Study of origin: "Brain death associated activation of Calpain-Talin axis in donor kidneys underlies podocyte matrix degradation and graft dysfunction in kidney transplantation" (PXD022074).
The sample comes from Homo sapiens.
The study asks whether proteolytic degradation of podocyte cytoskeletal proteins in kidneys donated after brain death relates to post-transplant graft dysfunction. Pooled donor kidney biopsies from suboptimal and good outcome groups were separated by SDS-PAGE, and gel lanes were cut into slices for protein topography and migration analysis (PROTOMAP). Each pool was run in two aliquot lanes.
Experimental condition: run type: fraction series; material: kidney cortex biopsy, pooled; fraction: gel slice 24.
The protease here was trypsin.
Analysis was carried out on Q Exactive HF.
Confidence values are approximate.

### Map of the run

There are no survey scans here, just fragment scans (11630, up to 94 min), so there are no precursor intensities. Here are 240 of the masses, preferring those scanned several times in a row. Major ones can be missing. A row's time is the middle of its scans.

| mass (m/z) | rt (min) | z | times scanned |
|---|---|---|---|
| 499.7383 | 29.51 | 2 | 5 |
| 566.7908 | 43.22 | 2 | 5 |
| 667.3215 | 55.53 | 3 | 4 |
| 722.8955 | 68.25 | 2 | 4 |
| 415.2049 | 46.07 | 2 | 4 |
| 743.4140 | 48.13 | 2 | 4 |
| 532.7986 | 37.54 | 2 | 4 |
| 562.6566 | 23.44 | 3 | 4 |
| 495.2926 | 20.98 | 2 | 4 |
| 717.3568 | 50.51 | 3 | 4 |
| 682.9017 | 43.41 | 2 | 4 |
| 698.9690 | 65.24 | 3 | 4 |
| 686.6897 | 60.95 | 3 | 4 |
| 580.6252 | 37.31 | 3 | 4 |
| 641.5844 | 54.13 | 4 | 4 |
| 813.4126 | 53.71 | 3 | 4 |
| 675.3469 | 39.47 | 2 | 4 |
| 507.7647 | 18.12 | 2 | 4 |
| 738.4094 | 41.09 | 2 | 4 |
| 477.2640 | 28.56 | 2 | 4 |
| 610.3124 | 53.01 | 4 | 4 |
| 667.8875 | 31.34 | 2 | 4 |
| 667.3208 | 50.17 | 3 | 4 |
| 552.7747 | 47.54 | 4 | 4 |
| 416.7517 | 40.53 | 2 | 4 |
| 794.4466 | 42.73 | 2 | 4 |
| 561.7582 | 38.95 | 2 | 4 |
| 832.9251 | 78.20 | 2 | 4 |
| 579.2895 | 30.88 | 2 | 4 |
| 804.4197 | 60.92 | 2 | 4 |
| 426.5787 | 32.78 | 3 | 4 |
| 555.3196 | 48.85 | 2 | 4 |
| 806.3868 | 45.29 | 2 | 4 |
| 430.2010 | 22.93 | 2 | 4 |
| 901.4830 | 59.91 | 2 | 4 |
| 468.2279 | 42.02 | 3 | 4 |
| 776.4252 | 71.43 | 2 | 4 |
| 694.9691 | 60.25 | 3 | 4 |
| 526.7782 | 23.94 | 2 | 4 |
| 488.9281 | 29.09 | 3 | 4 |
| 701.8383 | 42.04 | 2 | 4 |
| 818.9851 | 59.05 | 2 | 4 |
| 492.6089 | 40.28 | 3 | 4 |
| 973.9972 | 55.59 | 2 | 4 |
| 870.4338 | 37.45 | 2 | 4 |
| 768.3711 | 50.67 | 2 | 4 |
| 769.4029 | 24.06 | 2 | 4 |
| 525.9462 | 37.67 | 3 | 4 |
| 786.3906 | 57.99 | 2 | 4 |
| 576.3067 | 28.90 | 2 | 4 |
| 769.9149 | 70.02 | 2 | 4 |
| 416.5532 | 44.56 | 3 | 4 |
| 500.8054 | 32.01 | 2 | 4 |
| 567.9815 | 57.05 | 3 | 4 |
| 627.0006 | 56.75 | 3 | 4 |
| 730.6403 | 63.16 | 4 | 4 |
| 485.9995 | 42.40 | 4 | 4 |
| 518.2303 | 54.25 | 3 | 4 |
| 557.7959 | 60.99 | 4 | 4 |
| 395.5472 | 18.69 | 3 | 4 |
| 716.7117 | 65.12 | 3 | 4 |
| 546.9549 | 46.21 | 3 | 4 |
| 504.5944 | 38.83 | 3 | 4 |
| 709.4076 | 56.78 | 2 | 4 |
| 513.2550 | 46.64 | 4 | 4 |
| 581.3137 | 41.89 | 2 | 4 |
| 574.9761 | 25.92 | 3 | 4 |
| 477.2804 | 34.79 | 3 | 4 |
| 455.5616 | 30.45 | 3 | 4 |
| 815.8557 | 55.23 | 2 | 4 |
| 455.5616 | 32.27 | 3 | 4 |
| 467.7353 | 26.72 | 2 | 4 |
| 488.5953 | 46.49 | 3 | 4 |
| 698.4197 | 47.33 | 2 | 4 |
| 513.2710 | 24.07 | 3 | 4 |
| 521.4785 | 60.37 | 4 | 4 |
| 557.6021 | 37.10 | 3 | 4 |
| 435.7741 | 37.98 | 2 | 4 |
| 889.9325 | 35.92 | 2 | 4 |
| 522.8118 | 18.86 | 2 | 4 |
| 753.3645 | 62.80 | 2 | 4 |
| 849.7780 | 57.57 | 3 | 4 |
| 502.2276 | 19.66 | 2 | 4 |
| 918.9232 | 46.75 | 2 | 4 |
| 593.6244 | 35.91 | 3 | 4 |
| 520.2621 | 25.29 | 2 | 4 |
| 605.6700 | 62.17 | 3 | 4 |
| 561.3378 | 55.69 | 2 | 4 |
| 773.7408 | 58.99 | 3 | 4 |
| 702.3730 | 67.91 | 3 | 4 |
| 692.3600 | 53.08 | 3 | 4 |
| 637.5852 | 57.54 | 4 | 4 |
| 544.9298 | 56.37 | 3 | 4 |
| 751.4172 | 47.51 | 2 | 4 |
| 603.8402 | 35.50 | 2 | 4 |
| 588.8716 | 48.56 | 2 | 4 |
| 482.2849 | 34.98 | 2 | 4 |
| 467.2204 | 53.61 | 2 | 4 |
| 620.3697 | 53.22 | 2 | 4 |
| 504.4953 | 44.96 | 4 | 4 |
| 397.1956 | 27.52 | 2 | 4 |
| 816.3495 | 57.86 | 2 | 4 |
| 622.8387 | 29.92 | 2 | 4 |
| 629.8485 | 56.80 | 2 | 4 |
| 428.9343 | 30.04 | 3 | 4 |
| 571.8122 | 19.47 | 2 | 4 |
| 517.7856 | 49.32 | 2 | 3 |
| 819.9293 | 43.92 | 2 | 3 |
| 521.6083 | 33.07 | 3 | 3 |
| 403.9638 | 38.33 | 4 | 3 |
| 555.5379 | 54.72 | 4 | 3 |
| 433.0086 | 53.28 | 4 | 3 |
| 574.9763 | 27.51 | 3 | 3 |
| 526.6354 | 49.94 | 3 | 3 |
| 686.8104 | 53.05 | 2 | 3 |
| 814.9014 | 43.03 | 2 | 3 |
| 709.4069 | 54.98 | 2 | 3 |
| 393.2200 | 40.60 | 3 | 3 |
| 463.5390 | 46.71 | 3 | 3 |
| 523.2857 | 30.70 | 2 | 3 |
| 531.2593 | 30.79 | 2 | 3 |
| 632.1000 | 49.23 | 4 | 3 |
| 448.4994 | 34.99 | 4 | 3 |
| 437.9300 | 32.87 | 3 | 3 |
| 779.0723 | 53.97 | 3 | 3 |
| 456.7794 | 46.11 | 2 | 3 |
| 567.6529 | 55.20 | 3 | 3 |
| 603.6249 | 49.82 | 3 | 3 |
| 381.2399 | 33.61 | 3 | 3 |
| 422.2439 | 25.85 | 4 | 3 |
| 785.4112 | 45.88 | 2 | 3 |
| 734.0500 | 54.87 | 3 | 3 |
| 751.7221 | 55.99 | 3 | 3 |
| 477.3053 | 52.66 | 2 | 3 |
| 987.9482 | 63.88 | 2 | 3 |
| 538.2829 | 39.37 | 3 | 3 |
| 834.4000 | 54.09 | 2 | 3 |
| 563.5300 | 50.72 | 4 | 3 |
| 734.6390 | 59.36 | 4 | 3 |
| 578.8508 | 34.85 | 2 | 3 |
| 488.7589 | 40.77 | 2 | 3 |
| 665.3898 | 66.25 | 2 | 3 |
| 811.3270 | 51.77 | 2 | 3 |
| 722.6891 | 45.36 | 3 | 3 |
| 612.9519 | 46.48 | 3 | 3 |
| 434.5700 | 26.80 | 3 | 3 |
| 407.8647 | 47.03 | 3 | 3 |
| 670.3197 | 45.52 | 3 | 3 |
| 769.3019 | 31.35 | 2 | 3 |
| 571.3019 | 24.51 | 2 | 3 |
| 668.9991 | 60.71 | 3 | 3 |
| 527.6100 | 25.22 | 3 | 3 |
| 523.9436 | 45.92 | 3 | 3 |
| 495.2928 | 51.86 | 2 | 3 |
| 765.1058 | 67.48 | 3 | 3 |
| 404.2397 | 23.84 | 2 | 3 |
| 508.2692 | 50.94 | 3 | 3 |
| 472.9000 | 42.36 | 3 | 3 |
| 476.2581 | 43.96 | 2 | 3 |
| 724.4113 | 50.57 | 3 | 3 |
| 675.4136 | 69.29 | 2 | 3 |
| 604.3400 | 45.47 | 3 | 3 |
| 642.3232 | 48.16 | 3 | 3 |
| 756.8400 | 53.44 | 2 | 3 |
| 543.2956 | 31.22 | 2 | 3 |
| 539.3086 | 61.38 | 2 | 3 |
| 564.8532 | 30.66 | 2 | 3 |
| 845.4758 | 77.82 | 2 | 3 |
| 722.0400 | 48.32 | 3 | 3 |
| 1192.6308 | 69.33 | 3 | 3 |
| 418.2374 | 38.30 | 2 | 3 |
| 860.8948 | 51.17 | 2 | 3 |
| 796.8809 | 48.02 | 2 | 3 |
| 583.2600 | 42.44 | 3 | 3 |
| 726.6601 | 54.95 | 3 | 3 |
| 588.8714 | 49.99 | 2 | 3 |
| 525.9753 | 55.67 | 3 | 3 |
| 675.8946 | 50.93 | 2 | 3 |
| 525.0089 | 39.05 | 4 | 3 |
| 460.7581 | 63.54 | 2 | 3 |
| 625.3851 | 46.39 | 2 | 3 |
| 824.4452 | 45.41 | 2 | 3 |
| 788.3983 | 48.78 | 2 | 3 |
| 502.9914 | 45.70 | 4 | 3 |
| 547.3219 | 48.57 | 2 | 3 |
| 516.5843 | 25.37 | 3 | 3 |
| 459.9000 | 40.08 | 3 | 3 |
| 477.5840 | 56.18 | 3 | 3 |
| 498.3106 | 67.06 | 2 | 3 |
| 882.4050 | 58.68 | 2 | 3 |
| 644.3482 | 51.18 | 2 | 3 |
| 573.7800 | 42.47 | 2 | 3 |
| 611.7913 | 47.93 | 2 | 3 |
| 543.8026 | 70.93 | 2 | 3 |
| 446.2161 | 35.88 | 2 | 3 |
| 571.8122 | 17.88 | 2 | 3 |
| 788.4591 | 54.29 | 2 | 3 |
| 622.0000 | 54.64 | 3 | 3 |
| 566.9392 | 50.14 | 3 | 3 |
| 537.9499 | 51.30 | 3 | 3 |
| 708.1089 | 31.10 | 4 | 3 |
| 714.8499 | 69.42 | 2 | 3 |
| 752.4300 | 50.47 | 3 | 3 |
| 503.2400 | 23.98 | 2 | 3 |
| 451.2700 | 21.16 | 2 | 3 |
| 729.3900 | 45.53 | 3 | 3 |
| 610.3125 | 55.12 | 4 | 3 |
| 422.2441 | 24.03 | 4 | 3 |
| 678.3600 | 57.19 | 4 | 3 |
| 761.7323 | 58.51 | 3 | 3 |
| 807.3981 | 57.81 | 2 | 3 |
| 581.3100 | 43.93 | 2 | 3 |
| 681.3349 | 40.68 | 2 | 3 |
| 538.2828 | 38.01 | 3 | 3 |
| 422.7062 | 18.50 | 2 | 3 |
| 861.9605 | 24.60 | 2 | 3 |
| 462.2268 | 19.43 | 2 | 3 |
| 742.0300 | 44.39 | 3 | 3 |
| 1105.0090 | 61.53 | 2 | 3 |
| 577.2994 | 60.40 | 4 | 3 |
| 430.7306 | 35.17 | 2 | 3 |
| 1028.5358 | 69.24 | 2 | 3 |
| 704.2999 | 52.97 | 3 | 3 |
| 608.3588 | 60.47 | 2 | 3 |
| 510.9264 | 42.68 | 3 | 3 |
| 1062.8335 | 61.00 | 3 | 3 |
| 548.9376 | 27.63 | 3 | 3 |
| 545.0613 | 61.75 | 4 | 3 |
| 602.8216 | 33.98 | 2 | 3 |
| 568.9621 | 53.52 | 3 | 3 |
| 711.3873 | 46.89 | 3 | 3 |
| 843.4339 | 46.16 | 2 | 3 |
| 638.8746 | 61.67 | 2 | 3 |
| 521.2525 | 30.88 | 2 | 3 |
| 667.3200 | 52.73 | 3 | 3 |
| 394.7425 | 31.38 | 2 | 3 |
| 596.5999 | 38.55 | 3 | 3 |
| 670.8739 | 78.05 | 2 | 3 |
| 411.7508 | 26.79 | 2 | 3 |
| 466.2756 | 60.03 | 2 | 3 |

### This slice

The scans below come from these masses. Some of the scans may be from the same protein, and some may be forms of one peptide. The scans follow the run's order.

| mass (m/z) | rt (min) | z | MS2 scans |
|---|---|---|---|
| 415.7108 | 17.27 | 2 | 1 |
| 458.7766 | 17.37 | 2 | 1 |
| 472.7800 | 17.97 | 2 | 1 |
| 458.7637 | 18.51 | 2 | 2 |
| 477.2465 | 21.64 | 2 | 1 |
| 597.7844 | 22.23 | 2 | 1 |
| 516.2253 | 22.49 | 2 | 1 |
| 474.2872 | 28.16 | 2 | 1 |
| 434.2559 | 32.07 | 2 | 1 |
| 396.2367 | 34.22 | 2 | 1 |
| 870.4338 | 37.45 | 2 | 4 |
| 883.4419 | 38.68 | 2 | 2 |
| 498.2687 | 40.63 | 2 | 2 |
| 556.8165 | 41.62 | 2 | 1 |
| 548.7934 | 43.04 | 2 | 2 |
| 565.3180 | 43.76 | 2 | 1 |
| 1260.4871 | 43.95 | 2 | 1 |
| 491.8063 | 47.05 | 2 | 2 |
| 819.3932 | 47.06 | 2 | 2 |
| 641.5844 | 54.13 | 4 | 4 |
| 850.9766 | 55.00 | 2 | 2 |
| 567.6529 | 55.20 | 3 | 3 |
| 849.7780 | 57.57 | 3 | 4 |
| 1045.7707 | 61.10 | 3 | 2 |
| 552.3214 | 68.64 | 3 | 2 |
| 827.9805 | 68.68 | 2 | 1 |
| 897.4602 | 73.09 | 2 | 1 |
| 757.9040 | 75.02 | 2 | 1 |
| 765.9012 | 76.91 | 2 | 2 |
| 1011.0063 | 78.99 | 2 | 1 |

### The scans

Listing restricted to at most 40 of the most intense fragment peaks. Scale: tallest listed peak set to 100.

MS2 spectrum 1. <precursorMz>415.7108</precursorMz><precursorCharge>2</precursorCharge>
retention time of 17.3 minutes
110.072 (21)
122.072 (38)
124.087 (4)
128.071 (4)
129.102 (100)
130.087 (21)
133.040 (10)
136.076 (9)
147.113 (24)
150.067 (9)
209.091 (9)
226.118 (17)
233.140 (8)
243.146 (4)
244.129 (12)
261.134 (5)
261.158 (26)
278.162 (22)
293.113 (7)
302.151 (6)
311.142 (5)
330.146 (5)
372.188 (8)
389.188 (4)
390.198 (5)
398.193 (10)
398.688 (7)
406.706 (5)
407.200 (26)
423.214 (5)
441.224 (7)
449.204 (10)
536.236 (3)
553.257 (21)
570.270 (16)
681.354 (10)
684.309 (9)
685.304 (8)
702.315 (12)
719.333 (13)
Annotated peaks:
- 110.072: immonium H
- 129.102: y1-H2O
- 130.087: y1-NH3
- 147.113: y1
- 243.146: y2-H2O
- 244.129: y2-NH3
- 261.158: y2
- 372.188: y3-H2O
- 390.198: y3
- 406.706: prec-H2O²⁺
- 407.200: prec-NH3²⁺
- 423.214: b4-H2O
- 441.224: b4
- 570.270: b5
- 684.309: b6
First choice: HGFVENK (prob. 55%)
Protein: Extracellular matrix organizing protein FRAS1 (FRAS1, Q86XX4), if the peptide is right

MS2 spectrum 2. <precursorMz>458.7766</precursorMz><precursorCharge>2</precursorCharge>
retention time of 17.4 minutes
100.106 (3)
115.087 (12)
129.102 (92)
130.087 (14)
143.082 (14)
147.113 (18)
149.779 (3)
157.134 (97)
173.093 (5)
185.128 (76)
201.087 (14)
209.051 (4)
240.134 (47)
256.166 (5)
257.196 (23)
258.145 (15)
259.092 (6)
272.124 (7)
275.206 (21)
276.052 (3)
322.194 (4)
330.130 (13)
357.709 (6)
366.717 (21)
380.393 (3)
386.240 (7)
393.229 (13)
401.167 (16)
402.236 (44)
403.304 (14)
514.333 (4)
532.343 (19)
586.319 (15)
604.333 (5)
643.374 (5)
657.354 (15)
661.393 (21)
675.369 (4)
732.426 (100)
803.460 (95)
Annotated peaks:
- 115.087: AA-CO internal
- 129.102: y1-H2O
- 130.087: y1-NH3
- 143.082: AA internal
- 147.113: y1
- 157.134: a2
- 173.093: AE-CO internal
- 185.128: b2
- 201.087: AE internal
- 240.134: EK-H2O internal
- 256.166: b3
- 257.196: y2-H2O
- 258.145: EK internal
- 259.092: EE internal
- 272.124: AAE internal
- 275.206: y2
- 322.194: y5-H2O²⁺
- 330.130: AEE internal
- 357.709: y6-H2O²⁺
- 366.717: y6²⁺
- 386.240: EKK internal
- 393.229: y7-H2O²⁺
- 401.167: AAEE internal
- 402.236: y7²⁺
- 403.304: y3
- 514.333: y4-H2O
- 532.343: y4
- 643.374: y5-H2O
- 661.393: y5
- 732.426: y6
- 803.460: y7
First choice: IAAEEKKK (prob. 99%)
Protein: ATP synthase F(0) complex subunit e, mitochondrial (ATP5ME, P56385)

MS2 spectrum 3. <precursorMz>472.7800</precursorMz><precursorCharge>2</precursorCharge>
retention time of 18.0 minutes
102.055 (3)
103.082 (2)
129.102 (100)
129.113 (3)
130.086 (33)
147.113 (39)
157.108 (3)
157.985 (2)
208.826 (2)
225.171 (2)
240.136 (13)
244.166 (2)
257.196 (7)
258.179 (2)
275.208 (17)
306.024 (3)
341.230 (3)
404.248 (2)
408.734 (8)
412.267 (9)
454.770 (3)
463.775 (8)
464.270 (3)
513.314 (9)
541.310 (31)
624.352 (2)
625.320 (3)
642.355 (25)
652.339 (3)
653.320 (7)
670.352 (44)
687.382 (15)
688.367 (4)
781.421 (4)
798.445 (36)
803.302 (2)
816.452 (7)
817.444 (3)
Annotated peaks:
- 102.055: immonium E
- 129.102: y1-H2O
- 129.113: a1
- 130.086: y1-NH3
- 147.113: y1
- 257.196: y2-H2O
- 258.179: y2-NH3
- 275.208: y2
- 341.230: b3
- 404.248: y3
- 412.267: b4
- 463.775: prec-H2O²⁺
- 464.270: prec-NH3²⁺
- 513.314: a5
- 541.310: b5
- 642.355: a6
- 652.339: b6-H2O
- 653.320: b6-NH3
- 670.352: b6
- 781.421: b7-NH3
- 798.445: b7
First choice: RIAAEEKK (prob. 99%)
Protein: ATP synthase F(0) complex subunit e, mitochondrial (ATP5ME, P56385)

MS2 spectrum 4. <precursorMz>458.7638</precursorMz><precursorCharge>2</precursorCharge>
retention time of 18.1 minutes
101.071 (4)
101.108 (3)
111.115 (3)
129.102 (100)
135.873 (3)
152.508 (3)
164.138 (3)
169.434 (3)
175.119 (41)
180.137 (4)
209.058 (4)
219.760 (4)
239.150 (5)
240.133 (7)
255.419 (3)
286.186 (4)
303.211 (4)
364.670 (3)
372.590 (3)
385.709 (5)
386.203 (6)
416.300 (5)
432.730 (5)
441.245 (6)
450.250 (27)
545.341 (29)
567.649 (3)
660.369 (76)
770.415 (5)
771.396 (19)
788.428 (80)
Annotated peaks:
- 101.071: immonium Q
- 101.108: a1
- 175.119: y1
- 239.150: b2-H2O
- 240.133: b2-NH3
- 286.186: y2-NH3
- 303.211: y2
- 385.709: y6-H2O²⁺
- 386.203: y6-NH3²⁺
- 416.300: y3
- 450.250: prec-NH3²⁺
- 545.341: y4
- 660.369: y5
- 770.415: y6-H2O
- 771.396: y6-NH3
- 788.428: y6
First choice: KQDELKR (prob. 99%)
Protein: ATP synthase F(0) complex subunit e, mitochondrial (ATP5ME, P56385) (or a close relative)

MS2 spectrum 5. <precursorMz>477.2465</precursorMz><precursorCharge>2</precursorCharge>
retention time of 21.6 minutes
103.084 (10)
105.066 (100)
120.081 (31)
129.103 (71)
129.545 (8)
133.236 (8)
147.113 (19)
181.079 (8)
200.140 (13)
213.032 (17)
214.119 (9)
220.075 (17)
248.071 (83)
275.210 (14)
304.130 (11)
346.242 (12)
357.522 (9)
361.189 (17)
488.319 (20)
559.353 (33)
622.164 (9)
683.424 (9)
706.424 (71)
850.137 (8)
Annotated peaks:
- 120.081: immonium F
- 129.103: y1-H2O
- 147.113: y1
- 200.140: AK internal
- 214.119: AAA internal
- 220.075: a2
- 248.071: b2
- 275.210: y2
- 346.242: y3
- 361.189: FAAA internal
- 488.319: y5
- 559.353: y6
- 706.424: y7
First choice: SC[+57.0215]FAAAAKK (prob. 99%)
Protein: NADH dehydrogenase [ubiquinone] 1 alpha subcomplex assembly factor 8 (NDUFAF8, A1L188)

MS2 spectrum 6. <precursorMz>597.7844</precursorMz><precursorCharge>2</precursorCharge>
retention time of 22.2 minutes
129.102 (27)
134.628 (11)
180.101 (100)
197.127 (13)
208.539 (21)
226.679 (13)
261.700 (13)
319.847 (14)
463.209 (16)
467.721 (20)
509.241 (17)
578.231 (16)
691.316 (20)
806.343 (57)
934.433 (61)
Annotated peaks:
- 197.127: b2-CH4SO
- 463.209: y3
- 467.721: y7²⁺
- 578.231: y4
- 691.316: y5
- 806.343: y6
- 934.433: y7
First choice: IM[+15.9949]KDLDQC[+57.0215]R (prob. 99%)
Protein: Protein S100-A10 (S100A10, P60903)

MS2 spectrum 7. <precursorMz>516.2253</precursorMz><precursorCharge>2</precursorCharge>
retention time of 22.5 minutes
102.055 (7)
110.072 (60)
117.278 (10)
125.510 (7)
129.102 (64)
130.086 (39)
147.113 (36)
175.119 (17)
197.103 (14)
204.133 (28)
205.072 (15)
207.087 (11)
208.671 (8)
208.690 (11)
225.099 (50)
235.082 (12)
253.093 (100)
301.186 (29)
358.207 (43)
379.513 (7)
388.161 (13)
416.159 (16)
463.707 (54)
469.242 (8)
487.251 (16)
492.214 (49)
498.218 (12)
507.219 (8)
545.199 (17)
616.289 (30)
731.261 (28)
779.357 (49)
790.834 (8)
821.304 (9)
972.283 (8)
Annotated peaks:
- 102.055: immonium E
- 110.072: immonium H
- 129.102: y1-H2O
- 130.086: y1-NH3
- 147.113: y1
- 204.133: y2
- 225.099: a2
- 235.082: b2-H2O
- 253.093: b2
- 301.186: y3
- 358.207: y4
- 388.161: a3
- 416.159: b3
- 469.242: y5-H2O
- 487.251: y5
- 507.219: prec-H2O²⁺
- 545.199: b4
- 616.289: y6
- 731.261: b6
- 779.357: y7
First choice: [+27.9949]-SHYEEGPGK (prob. 70%); S[+27.9949]HYEEGPGK (prob. 15%)
These differ only in where the modification sits.
Protein: Cytochrome c oxidase subunit 7C, mitochondrial (COX7C, P15954)

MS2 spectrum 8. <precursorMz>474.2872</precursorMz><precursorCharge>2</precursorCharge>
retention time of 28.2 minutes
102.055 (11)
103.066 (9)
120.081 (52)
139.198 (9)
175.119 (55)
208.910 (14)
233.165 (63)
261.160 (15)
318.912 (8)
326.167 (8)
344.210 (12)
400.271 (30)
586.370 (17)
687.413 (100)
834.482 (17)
Annotated peaks:
- 120.081: immonium F
- 175.119: y1
- 233.165: a2
- 261.160: b2
- 344.210: y6²⁺
- 400.271: y3
- 586.370: y5
- 687.413: y6
- 834.482: y7
First choice: IFTSVPKR (prob. 99%)
Protein: BolA-like protein 3 (BOLA3, Q53S33)

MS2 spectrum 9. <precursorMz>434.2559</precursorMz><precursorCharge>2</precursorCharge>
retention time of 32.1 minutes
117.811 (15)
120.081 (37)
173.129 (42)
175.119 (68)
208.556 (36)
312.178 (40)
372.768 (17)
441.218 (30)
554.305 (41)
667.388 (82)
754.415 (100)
Annotated peaks:
- 173.129: a2
- 175.119: y1
- 312.178: y2
- 441.218: y3
- 554.305: y4
- 667.388: y5
- 754.415: y6
First choice: ISLLEHR (prob. 99%)
Protein: Uromodulin (UMOD, P07911)

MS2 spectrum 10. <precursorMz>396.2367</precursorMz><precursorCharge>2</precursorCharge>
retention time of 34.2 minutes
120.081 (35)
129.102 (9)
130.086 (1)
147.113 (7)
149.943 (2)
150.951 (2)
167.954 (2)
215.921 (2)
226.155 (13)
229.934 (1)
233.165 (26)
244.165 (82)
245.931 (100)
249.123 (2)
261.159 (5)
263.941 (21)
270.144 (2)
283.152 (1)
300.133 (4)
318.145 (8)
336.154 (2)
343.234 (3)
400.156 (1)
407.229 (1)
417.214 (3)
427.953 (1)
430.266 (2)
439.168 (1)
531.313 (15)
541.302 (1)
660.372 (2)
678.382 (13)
Against scan 8, the neutral mass is about 156.10 Da lighter. The peaks in common include scan 8's b2. Shifted by that mass: scan 8's y3 to 244.165 (y2 here), y5 to 430.266 (y4 here), y6 to 531.313 (y5 here), y7 to 678.382 (y6 here).
Annotated peaks:
- 120.081: immonium F
- 129.102: y1-H2O
- 130.086: y1-NH3
- 147.113: y1
- 226.155: y2-H2O
- 233.165: a2
- 244.165: y2
- 249.123: FT internal
- 261.159: b2
- 318.145: FTS-H2O internal
- 336.154: FTS internal
- 343.234: y3
- 430.266: y4
- 531.313: y5
- 660.372: y6-H2O
- 678.382: y6
First choice: IFTSVPK (prob. 99%)
Protein: BolA-like protein 3 (BOLA3, Q53S33)

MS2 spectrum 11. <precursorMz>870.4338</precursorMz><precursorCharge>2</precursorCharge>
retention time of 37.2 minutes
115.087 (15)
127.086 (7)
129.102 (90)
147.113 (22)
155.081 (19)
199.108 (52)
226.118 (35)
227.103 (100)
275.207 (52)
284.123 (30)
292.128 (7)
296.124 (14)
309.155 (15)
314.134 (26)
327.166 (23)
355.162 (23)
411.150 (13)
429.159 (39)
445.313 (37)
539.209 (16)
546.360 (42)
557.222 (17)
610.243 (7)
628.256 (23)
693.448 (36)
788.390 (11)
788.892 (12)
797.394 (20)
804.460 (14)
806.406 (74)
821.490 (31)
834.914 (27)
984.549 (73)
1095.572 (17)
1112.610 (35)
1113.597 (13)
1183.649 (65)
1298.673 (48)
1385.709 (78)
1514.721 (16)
Annotated peaks:
- 127.086: GP-CO internal
- 129.102: y1-H2O
- 147.113: y1
- 155.081: GP internal
- 199.108: PE-CO internal
- 226.118: b3
- 227.103: PE internal
- 275.207: y2
- 284.123: GPE internal
- 292.128: QY internal
- 296.124: PES-H2O internal
- 314.134: PES internal
- 327.166: a4
- 355.162: b4
- 429.159: PESD internal
- 445.313: y4
- 539.209: b6-H2O
- 546.360: y5
- 557.222: b6
- 610.243: b7-H2O
- 628.256: b7
- 804.460: y7-NH3
- 806.406: y14²⁺
- 821.490: y7
- 834.914: y15²⁺
- 984.549: y8
- 1095.572: y9-NH3
- 1112.610: y9
- 1183.649: y10
- 1298.673: y11
- 1385.709: y12
First choice: AGPESDAQYQFTGIKK (prob. 99%)
Protein: ATP synthase F(0) complex subunit k, mitochondrial (ATP5MK, Q96IX5)

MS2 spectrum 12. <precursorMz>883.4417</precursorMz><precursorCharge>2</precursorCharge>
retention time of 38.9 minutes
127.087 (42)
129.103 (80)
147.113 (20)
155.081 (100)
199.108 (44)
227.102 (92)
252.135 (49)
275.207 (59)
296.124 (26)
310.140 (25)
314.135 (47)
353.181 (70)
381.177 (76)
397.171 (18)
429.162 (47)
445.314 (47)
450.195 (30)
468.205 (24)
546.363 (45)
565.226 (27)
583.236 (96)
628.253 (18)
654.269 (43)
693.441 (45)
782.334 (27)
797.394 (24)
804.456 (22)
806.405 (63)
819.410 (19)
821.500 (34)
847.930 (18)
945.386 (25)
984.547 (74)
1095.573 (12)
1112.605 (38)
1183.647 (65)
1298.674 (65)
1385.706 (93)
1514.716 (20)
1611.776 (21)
Compared with scan 11, the neutral mass is about 26.02 Da heavier. The peaks in common include that scan's y5, y7, y8, y9, y10, y11, y12 and y14²⁺. Shifted by that mass: scan 11's b3 to 252.135, b4 to 381.177, b6 to 583.236, b7 to 654.269.
Annotated peaks:
- 127.087: a2
- 129.103: y1-H2O
- 147.113: y1
- 155.081: b2
- 199.108: PE-CO internal
- 227.102: PE internal
- 252.135: b3
- 275.207: y2
- 296.124: PES-H2O internal
- 314.135: PES internal
- 353.181: a4
- 381.177: b4
- 429.162: PESD internal
- 445.314: y4
- 450.195: b5-H2O
- 468.205: b5
- 546.363: y5
- 565.226: b6-H2O
- 583.236: b6
- 628.253: PESDAQ internal
- 654.269: b7
- 693.441: y6
- 782.334: b8
- 797.394: y14-H2O²⁺
- 804.456: y7-NH3
- 806.405: y14²⁺
- 821.500: y7
- 945.386: b9
- 984.547: y8
- 1095.573: y9-NH3
- 1112.605: y9
- 1183.647: y10
- 1298.674: y11
- 1385.706: y12
- 1611.776: y14
First choice: [+26.0157]-AGPESDAQYQFTGIKK (prob. 90%)
Protein: ATP synthase F(0) complex subunit k, mitochondrial (ATP5MK, Q96IX5)

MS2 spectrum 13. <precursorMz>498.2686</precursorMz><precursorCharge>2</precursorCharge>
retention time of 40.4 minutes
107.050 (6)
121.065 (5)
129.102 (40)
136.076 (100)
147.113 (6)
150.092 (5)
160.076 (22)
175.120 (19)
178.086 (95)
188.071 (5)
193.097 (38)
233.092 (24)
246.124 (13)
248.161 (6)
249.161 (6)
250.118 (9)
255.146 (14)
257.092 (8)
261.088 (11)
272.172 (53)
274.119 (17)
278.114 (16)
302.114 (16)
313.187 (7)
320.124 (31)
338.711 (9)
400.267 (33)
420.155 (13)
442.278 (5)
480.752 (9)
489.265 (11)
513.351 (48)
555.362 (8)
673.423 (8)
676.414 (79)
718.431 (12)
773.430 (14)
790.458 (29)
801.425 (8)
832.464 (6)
Annotated peaks:
- 136.076: immonium Y
- 175.120: y1
- 178.086: a1
- 250.118: NY-CO internal
- 255.146: y2-NH3
- 272.172: y2
- 278.114: NY internal
- 302.114: b2-H2O
- 320.124: b2
- 338.711: y5²⁺
- 400.267: y3
- 489.265: prec-H2O²⁺
- 513.351: y4
- 676.414: y5
- 773.430: y6-NH3
- 790.458: y6
First choice: [+42.0106]-YNYLKPR (prob. 90%)
Protein: ATP synthase F(0) complex subunit e, mitochondrial (ATP5ME, P56385)

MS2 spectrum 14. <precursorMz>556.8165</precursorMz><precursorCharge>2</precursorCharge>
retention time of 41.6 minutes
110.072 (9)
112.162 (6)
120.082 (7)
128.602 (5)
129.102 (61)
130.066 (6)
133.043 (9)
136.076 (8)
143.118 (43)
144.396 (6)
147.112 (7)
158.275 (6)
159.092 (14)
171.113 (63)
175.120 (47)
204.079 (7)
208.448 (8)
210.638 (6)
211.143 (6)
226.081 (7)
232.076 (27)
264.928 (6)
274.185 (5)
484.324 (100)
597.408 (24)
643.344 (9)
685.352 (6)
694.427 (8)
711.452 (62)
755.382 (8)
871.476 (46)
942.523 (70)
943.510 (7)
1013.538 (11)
Annotated peaks:
- 133.043: immonium C(cam)
- 143.118: a2
- 171.113: b2
- 175.120: y1
- 204.079: AC[+57.0215]-CO internal
- 211.143: LP internal
- 232.076: AC[+57.0215] internal
- 274.185: y2
- 484.324: y4
- 597.408: y5
- 694.427: y6-NH3
- 711.452: y6
- 871.476: y7
- 942.523: y8
- 1013.538: y9
First choice: VAAC[+57.0215]NLPIVR (prob. 99%)
Protein: Protein AMBP (AMBP, P02760)

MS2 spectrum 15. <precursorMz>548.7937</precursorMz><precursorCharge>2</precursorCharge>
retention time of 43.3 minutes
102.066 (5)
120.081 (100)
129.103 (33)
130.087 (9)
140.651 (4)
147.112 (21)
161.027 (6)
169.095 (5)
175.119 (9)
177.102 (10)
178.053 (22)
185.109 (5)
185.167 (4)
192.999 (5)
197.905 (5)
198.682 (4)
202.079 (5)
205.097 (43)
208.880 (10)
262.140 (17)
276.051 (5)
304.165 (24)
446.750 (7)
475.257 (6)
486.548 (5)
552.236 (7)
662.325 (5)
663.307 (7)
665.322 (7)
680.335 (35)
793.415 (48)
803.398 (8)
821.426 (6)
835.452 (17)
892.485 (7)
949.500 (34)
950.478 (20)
Annotated peaks:
- 120.081: immonium F
- 129.103: y1-H2O
- 130.087: y1-NH3
- 147.112: y1
- 177.102: a2
- 205.097: b2
- 262.140: y2
- 304.165: b3
- 446.750: y7²⁺
- 475.257: y8²⁺
- 662.325: y5-H2O
- 663.307: y5-NH3
- 680.335: y5
- 793.415: y6
- 835.452: b7
- 892.485: y7
- 949.500: y8
- 950.478: b8
First choice: FGVLFRDDK (prob. 99%)
Protein: Costars family protein ABRACL (ABRACL, Q9P1F3)

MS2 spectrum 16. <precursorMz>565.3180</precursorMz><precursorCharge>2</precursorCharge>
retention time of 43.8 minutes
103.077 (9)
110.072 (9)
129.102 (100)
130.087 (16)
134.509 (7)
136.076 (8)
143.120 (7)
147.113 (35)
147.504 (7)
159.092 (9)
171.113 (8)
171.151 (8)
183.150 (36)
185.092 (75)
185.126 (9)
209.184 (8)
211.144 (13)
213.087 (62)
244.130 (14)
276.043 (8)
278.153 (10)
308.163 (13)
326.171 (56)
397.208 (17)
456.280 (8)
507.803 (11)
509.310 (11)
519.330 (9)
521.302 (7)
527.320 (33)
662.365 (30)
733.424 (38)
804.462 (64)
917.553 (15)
Annotated peaks:
- 129.102: y1-H2O
- 130.087: y1-NH3
- 147.113: y1
- 171.113: AV internal
- 183.150: PL-CO internal
- 185.092: a2
- 185.126: LA internal
- 211.144: PL internal
- 213.087: b2
- 244.130: DK internal
- 278.153: y2
- 308.163: b3-H2O
- 326.171: b3
- 397.208: b4
- 456.280: VDKI internal
- 507.803: y9²⁺
- 519.330: y4
- 733.424: y6
- 804.462: y7
- 917.553: y8
First choice: DPLAVDKIMK (prob. 99%)
Protein: Protein S100-A10 (S100A10, P60903)

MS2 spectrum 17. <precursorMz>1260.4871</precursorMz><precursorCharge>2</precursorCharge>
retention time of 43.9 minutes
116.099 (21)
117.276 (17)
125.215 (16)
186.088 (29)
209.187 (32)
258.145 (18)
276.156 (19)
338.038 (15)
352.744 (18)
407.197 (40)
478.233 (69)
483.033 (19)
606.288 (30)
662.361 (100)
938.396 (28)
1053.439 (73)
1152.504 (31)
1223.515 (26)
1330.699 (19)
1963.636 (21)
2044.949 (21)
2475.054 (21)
Annotated peaks:
- 186.088: b2
- 258.145: y2-H2O
- 276.156: y2
- 407.197: y3
- 478.233: y4
- 606.288: y5
- 938.396: y8
- 1053.439: y9
- 1152.504: y10
- 1223.515: y11
First choice: NADM[+15.9949]SEDM[+15.9949]QQDAVDC[+57.0215]ATQAMEK (prob. 90%)
Protein: Dynein light chain 2, cytoplasmic (DYNLL2, Q96FJ2)

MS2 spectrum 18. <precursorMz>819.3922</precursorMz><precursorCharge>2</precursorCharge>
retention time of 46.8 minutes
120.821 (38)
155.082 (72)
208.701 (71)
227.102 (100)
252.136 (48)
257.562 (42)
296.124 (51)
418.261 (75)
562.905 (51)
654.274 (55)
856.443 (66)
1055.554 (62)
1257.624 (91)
Relative to scan 12, the neutral mass is about 128.10 Da lighter. Shared peaks include that scan's b2, b3 and b7. Moved by the same mass: that scan's y5 to 418.261 (y4 here), y8 to 856.443 (y7 here), y10 to 1055.554 (y9 here), y12 to 1257.624 (y11 here).
Annotated peaks:
- 155.082: b2
- 227.102: PE internal
- 252.136: b3
- 418.261: y4
- 654.274: b7
- 856.443: y7
- 1055.554: y9
- 1257.624: y11
First choice: [+26.0157]-AGPESDAQYQFTGIK (prob. 90%)
Protein: ATP synthase F(0) complex subunit k, mitochondrial (ATP5MK, Q96IX5)

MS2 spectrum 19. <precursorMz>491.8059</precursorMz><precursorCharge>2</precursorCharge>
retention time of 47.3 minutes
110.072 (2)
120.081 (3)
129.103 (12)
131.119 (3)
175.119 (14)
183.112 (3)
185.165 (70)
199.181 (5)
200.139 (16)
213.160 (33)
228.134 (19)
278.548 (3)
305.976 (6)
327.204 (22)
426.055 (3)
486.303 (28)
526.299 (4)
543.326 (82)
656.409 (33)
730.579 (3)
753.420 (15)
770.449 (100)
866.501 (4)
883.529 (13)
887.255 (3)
Annotated peaks:
- 175.119: y1
- 185.165: a2
- 200.139: LN-CO internal
- 213.160: b2
- 228.134: LN internal
- 327.204: b3
- 486.303: y4
- 526.299: y5-NH3
- 543.326: y5
- 656.409: y6
- 753.420: y7-NH3
- 770.449: y7
- 866.501: y8-NH3
- 883.529: y8
First choice: VLNLGPITR (prob. 99%)
Protein: Uromodulin (UMOD, P07911)

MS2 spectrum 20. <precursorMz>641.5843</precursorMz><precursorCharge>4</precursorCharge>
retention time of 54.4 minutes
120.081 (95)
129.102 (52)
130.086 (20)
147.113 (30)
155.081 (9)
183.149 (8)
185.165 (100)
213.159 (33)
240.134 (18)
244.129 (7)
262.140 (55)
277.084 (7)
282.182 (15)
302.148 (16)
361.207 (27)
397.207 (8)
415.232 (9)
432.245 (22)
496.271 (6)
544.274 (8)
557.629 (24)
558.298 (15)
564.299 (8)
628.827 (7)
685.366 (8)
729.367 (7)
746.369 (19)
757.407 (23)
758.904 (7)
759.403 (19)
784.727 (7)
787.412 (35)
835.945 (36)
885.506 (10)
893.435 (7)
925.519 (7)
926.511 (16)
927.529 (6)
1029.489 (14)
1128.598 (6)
Annotated peaks:
- 120.081: immonium F
- 129.102: y1-H2O
- 130.086: y1-NH3
- 147.113: y1
- 155.081: PG internal
- 185.165: a2
- 213.159: b2
- 244.129: y2-H2O
- 262.140: y2
- 277.084: M[+15.9949]E internal
- 282.182: PLA internal
- 302.148: FPG internal
- 361.207: y3
- 397.207: DPLA internal
- 415.232: PGFL internal
- 432.245: y4
- 544.274: PGFLE internal
- 557.629: y15³⁺
- 564.299: y10²⁺
- 628.827: y11²⁺
- 685.366: y12²⁺
- 746.369: b6
- 757.407: y7
- 758.904: y13²⁺
- 787.412: y14²⁺
- 835.945: y15²⁺
- 885.506: y8
- 893.435: b7
- 1029.489: b9-H2O
First choice: VLM[+15.9949]EKEFPGFLENQKDPLAVDK (prob. 99%)
Protein: Protein S100-A10 (S100A10, P60903)

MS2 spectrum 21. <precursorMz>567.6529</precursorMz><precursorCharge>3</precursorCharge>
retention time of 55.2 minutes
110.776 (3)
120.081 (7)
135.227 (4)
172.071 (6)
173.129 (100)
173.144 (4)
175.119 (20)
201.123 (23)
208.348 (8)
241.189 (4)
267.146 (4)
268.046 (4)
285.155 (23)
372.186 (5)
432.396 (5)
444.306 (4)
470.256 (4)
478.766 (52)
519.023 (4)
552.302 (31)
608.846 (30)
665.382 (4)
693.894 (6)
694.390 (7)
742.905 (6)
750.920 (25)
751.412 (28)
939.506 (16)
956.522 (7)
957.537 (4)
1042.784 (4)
Annotated peaks:
- 120.081: immonium F
- 172.071: NG internal
- 173.129: a2
- 175.119: y1
- 201.123: b2
- 285.155: ING internal
- 372.186: b4
- 444.306: y3
- 470.256: y9-NH3²⁺
- 478.766: y9²⁺
- 552.302: y10²⁺
- 608.846: y11²⁺
- 665.382: y12²⁺
- 693.894: y13²⁺
- 694.390: y13²⁺ isotope
- 750.920: y14²⁺
- 939.506: b10-NH3
- 956.522: b10
First choice: SINGILFPGGSVDLRR (prob. 99%)
Protein: Gamma-glutamyl hydrolase (GGH, Q92820)

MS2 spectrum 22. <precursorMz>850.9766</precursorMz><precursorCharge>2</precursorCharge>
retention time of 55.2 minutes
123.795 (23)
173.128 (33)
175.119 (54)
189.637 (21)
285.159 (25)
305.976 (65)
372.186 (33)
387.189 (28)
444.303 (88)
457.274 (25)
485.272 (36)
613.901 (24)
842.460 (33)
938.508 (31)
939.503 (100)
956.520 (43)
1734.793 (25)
Same neutral mass as scan 21, at another charge and at about the same time. Shared peaks include scan 21's b4, b10, y1 and y3.
Annotated peaks:
- 173.128: a2
- 175.119: y1
- 372.186: b4
- 444.303: y3
- 457.274: a5
- 485.272: b5
- 938.508: b10-H2O
- 939.503: b10-NH3
- 956.520: b10
First choice: SINGILFPGGSVDLRR (prob. 90%)
Protein: Gamma-glutamyl hydrolase (GGH, Q92820)

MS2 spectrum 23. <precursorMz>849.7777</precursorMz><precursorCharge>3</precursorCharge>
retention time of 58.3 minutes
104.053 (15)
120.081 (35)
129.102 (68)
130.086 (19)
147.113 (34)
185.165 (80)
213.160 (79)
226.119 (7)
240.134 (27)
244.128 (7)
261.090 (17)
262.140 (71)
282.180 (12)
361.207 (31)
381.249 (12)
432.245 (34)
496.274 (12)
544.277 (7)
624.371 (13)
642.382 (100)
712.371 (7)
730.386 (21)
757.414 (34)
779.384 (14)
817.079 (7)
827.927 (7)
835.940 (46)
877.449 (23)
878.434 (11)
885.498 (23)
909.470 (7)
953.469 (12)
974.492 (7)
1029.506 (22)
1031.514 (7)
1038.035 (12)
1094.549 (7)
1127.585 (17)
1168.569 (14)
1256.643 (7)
Against scan 20, this peptide measures about 16.00 Da lighter. Shared peaks include that scan's b2, y1, y2, y3, y4, y7, y8 and y15²⁺. Shifted by that mass: scan 20's b6 to 730.386, b7 to 877.449.
Annotated peaks:
- 104.053: immonium M
- 120.081: immonium F
- 129.102: y1-H2O
- 130.086: y1-NH3
- 147.113: y1
- 185.165: a2
- 213.160: b2
- 244.128: y2-H2O
- 261.090: ME internal
- 262.140: y2
- 282.180: PLA internal
- 361.207: y3
- 381.249: PLAV internal
- 432.245: y4
- 496.274: PLAVD internal
- 544.277: PGFLE internal
- 624.371: y6-H2O
- 642.382: y6
- 712.371: b6-H2O
- 730.386: b6
- 757.414: y7
- 835.940: y15²⁺
- 877.449: b7
- 885.498: y8
- 909.470: y16²⁺
- 953.469: b16²⁺
- 974.492: b8
- 1031.514: b9
- 1038.035: y18²⁺
- 1127.585: y10
- 1256.643: y11
First choice: VLMEKEFPGFLENQKDPLAVDK (prob. 99%)
Protein: Protein S100-A10 (S100A10, P60903)

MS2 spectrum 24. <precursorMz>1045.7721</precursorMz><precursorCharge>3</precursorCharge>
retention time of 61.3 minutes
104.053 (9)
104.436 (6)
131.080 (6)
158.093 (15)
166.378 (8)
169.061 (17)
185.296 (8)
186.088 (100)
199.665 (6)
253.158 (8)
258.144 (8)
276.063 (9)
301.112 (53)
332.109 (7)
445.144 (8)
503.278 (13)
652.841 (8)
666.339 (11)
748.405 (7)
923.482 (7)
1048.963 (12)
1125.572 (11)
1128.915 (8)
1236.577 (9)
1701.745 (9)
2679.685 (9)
Annotated peaks:
- 104.053: immonium M
- 158.093: a2
- 169.061: b2-NH3
- 186.088: b2
- 258.144: y2-H2O
- 276.063: DC[+57.0215] internal
- 301.112: b3
- 332.109: SED internal
- 503.278: y4
- 666.339: y5
- 923.482: y7
- 1048.963: y18-NH3²⁺
- 1125.572: y9
- 1236.577: y10-NH3
First choice: NADMSEDMQQDAVDC[+57.0215]ATQAMEKYNIEK (prob. 60%)
Protein: Dynein light chain 2, cytoplasmic (DYNLL2, Q96FJ2), if the peptide is right

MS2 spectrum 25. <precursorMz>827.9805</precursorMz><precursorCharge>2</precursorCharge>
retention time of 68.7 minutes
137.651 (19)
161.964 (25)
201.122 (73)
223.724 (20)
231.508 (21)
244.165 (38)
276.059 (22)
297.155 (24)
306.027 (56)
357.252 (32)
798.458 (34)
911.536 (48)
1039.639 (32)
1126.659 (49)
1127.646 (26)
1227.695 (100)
Annotated peaks:
- 201.122: SL internal
- 297.155: b4-H2O
- 798.458: y6
- 911.536: y7
- 1039.639: y8
- 1126.659: y9
- 1227.695: y10
First choice: AAATLTSKLYSLLFR (prob. 90%)
Protein: Cytochrome b-c1 complex subunit 9 (UQCR10, Q9UDW1)

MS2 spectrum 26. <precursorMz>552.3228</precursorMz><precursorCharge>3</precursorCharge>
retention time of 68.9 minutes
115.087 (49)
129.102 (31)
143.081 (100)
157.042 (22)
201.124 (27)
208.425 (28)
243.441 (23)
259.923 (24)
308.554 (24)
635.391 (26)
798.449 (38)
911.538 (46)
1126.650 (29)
Same neutral mass as scan 25, at another charge and at about the same time. The peaks in common include scan 25's y6, y7 and y9.
Annotated peaks:
- 115.087: a2
- 143.081: b2
- 201.124: SL internal
- 635.391: y5
- 798.449: y6
- 911.538: y7
- 1126.650: y9
First choice: AAATLTSKLYSLLFR (prob. 90%)
Protein: Cytochrome b-c1 complex subunit 9 (UQCR10, Q9UDW1)

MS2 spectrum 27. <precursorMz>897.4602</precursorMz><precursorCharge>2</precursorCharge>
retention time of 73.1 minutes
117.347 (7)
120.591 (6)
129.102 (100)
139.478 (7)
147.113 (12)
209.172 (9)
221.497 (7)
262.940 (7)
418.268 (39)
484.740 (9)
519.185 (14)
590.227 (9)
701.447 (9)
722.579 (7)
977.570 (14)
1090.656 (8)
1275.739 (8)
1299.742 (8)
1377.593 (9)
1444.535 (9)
Annotated peaks:
- 129.102: y1-H2O
- 147.113: y1
- 418.268: y4
- 519.185: b4
- 590.227: b5
- 977.570: y9
- 1090.656: y10
- 1275.739: y12
First choice: DDKC[+57.0215]ANLFEALVGTLK (prob. 90%)
Protein: Costars family protein ABRACL (ABRACL, Q9P1F3)

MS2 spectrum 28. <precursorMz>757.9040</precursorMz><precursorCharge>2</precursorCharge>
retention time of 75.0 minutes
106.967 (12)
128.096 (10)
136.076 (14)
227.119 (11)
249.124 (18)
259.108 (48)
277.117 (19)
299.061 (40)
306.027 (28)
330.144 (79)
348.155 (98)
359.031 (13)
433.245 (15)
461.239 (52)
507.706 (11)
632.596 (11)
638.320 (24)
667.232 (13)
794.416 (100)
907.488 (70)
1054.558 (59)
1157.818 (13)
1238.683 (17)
Annotated peaks:
- 136.076: immonium Y
- 249.124: a2
- 259.108: b2-H2O
- 277.117: b2
- 330.144: b3-H2O
- 348.155: b3
- 433.245: a4
- 461.239: b4
- 638.320: y6
- 794.416: y8
- 907.488: y9
- 1054.558: y10
- 1238.683: y12
First choice: [+26.0157]-YSALFLGVAYGATR (prob. 40%)
Protein: ATP synthase F(0) complex subunit e, mitochondrial (ATP5ME, P56385), if the peptide is right

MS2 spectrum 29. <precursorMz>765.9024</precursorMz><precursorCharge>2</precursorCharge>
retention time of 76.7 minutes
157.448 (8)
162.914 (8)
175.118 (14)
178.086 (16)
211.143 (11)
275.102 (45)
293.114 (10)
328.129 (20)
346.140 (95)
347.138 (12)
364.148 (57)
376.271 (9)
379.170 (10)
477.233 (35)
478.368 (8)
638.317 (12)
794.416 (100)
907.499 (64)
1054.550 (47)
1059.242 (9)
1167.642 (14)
Annotated peaks:
- 175.118: y1
- 178.086: a1
- 275.102: b2-H2O
- 293.114: b2
- 346.140: b3-H2O
- 364.148: b3
- 477.233: b4
- 638.317: y6
- 794.416: b7
- 907.499: y9
- 1054.550: y10
- 1167.642: y11
First choice: [+42.0106]-YSALFLGVAYGATR (prob. 90%)
Protein: ATP synthase F(0) complex subunit e, mitochondrial (ATP5ME, P56385)

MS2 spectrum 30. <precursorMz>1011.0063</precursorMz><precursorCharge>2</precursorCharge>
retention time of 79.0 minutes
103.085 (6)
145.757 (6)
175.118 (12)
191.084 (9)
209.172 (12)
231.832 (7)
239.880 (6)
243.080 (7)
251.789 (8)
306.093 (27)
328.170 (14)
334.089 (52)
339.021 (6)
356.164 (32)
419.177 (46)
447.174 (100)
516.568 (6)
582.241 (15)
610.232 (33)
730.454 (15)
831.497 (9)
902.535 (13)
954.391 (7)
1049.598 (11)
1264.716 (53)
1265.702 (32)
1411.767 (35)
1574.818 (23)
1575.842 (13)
Annotated peaks:
- 175.118: y1
- 306.093: a2
- 334.089: b2
- 419.177: a3
- 447.174: b3
- 582.241: a4
- 610.232: b4
- 730.454: y6
- 831.497: y7
- 902.535: y8
- 954.391: b8-H2O
- 1049.598: y9
- 1264.716: y12
- 1411.767: y13
- 1574.818: y14
First choice: [+42.0106]-MC[+57.0215]LYFGSAFATPFLVVR (prob. 90%)
Protein: Cytochrome c oxidase subunit 7C, mitochondrial (COX7C, P15954)

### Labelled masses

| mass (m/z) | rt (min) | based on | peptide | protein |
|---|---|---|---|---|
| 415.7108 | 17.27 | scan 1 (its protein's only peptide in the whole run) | HGFVENK (uncertain) | FRAS1, if the peptide is right (rests on one peptide) |
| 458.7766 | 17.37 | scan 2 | IAAEEKKK | ATP5ME |
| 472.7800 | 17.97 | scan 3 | RIAAEEKK | ATP5ME |
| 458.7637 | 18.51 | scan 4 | KQDELKR | ATP5ME (or a close relative) |
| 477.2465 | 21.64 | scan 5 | SC[+57.0215]FAAAAKK | NDUFAF8 |
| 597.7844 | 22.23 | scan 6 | IM[+15.9949]KDLDQC[+57.0215]R | S100A10 |
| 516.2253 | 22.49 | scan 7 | [+27.9949]-SHYEEGPGK (site uncertain) | COX7C |
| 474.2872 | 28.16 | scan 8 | IFTSVPKR | BOLA3 |
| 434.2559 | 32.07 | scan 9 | ISLLEHR | UMOD |
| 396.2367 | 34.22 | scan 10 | IFTSVPK | BOLA3 |
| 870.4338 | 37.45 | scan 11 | AGPESDAQYQFTGIKK | ATP5MK |
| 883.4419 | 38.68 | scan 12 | [+26.0157]-AGPESDAQYQFTGIKK | ATP5MK |
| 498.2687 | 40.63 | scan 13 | [+42.0106]-YNYLKPR | ATP5ME |
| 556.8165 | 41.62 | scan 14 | VAAC[+57.0215]NLPIVR | AMBP |
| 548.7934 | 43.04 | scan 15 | FGVLFRDDK | ABRACL |
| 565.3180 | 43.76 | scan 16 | DPLAVDKIMK | S100A10 |
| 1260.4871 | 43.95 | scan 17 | NADM[+15.9949]SEDM[+15.9949]QQDAVDC[+57.0215]ATQAMEK | DYNLL2 |
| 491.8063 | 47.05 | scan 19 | VLNLGPITR | UMOD |
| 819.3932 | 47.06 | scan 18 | [+26.0157]-AGPESDAQYQFTGIK | ATP5MK |
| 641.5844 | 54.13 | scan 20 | VLM[+15.9949]EKEFPGFLENQKDPLAVDK | S100A10 |
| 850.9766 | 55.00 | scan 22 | SINGILFPGGSVDLRR | GGH |
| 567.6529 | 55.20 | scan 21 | SINGILFPGGSVDLRR | GGH |
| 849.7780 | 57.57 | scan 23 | VLMEKEFPGFLENQKDPLAVDK | S100A10 |
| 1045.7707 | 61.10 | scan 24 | NADMSEDMQQDAVDC[+57.0215]ATQAMEKYNIEK (uncertain) | DYNLL2, if the peptide is right |
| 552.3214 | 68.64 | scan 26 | AAATLTSKLYSLLFR | UQCR10 |
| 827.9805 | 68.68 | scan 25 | AAATLTSKLYSLLFR | UQCR10 |
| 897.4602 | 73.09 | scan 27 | DDKC[+57.0215]ANLFEALVGTLK | ABRACL |
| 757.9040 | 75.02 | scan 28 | [+26.0157]-YSALFLGVAYGATR (only a guess) | ATP5ME, if the peptide is right |
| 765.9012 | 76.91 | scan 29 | [+42.0106]-YSALFLGVAYGATR | ATP5ME |
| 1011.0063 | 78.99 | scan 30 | [+42.0106]-MC[+57.0215]LYFGSAFATPFLVVR | COX7C |

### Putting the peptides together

- Scans 2, 3, 4, 13 and 29: 5 peptides of ATP synthase F(0) complex subunit e, mitochondrial (ATP5ME, P56385). These scans cover residues 16-36 and 42-56 of its 69 residues. 1 of the peptides could also come from a close relative. Scan 28 may belong here too.
- Scans 6, 16, 20 and 23: 3 peptides of Protein S100-A10 (S100A10, P60903). These scans cover residues 33-63 of its 97 residues.
- Scans 7 and 30: 2 peptides of Cytochrome c oxidase subunit 7C, mitochondrial (COX7C, P15954). These scans cover residues 17-25 and 41-57 of its 63 residues.
- Scans 8 and 10: 2 peptides of BolA-like protein 3 (BOLA3, Q53S33). These scans cover residues 100-107 of its 107 residues.
- Scans 9 and 19: 2 peptides of Uromodulin (UMOD, P07911). These scans cover residues 326-332 and 598-606 of its 640 residues.
- Scans 11, 12 and 18: 2 peptides of ATP synthase F(0) complex subunit k, mitochondrial (ATP5MK, Q96IX5). These scans cover residues 2-17 of its 58 residues.
- Scans 15 and 27: 2 peptides of Costars family protein ABRACL (ABRACL, Q9P1F3). These scans cover residues 30-51 of its 81 residues.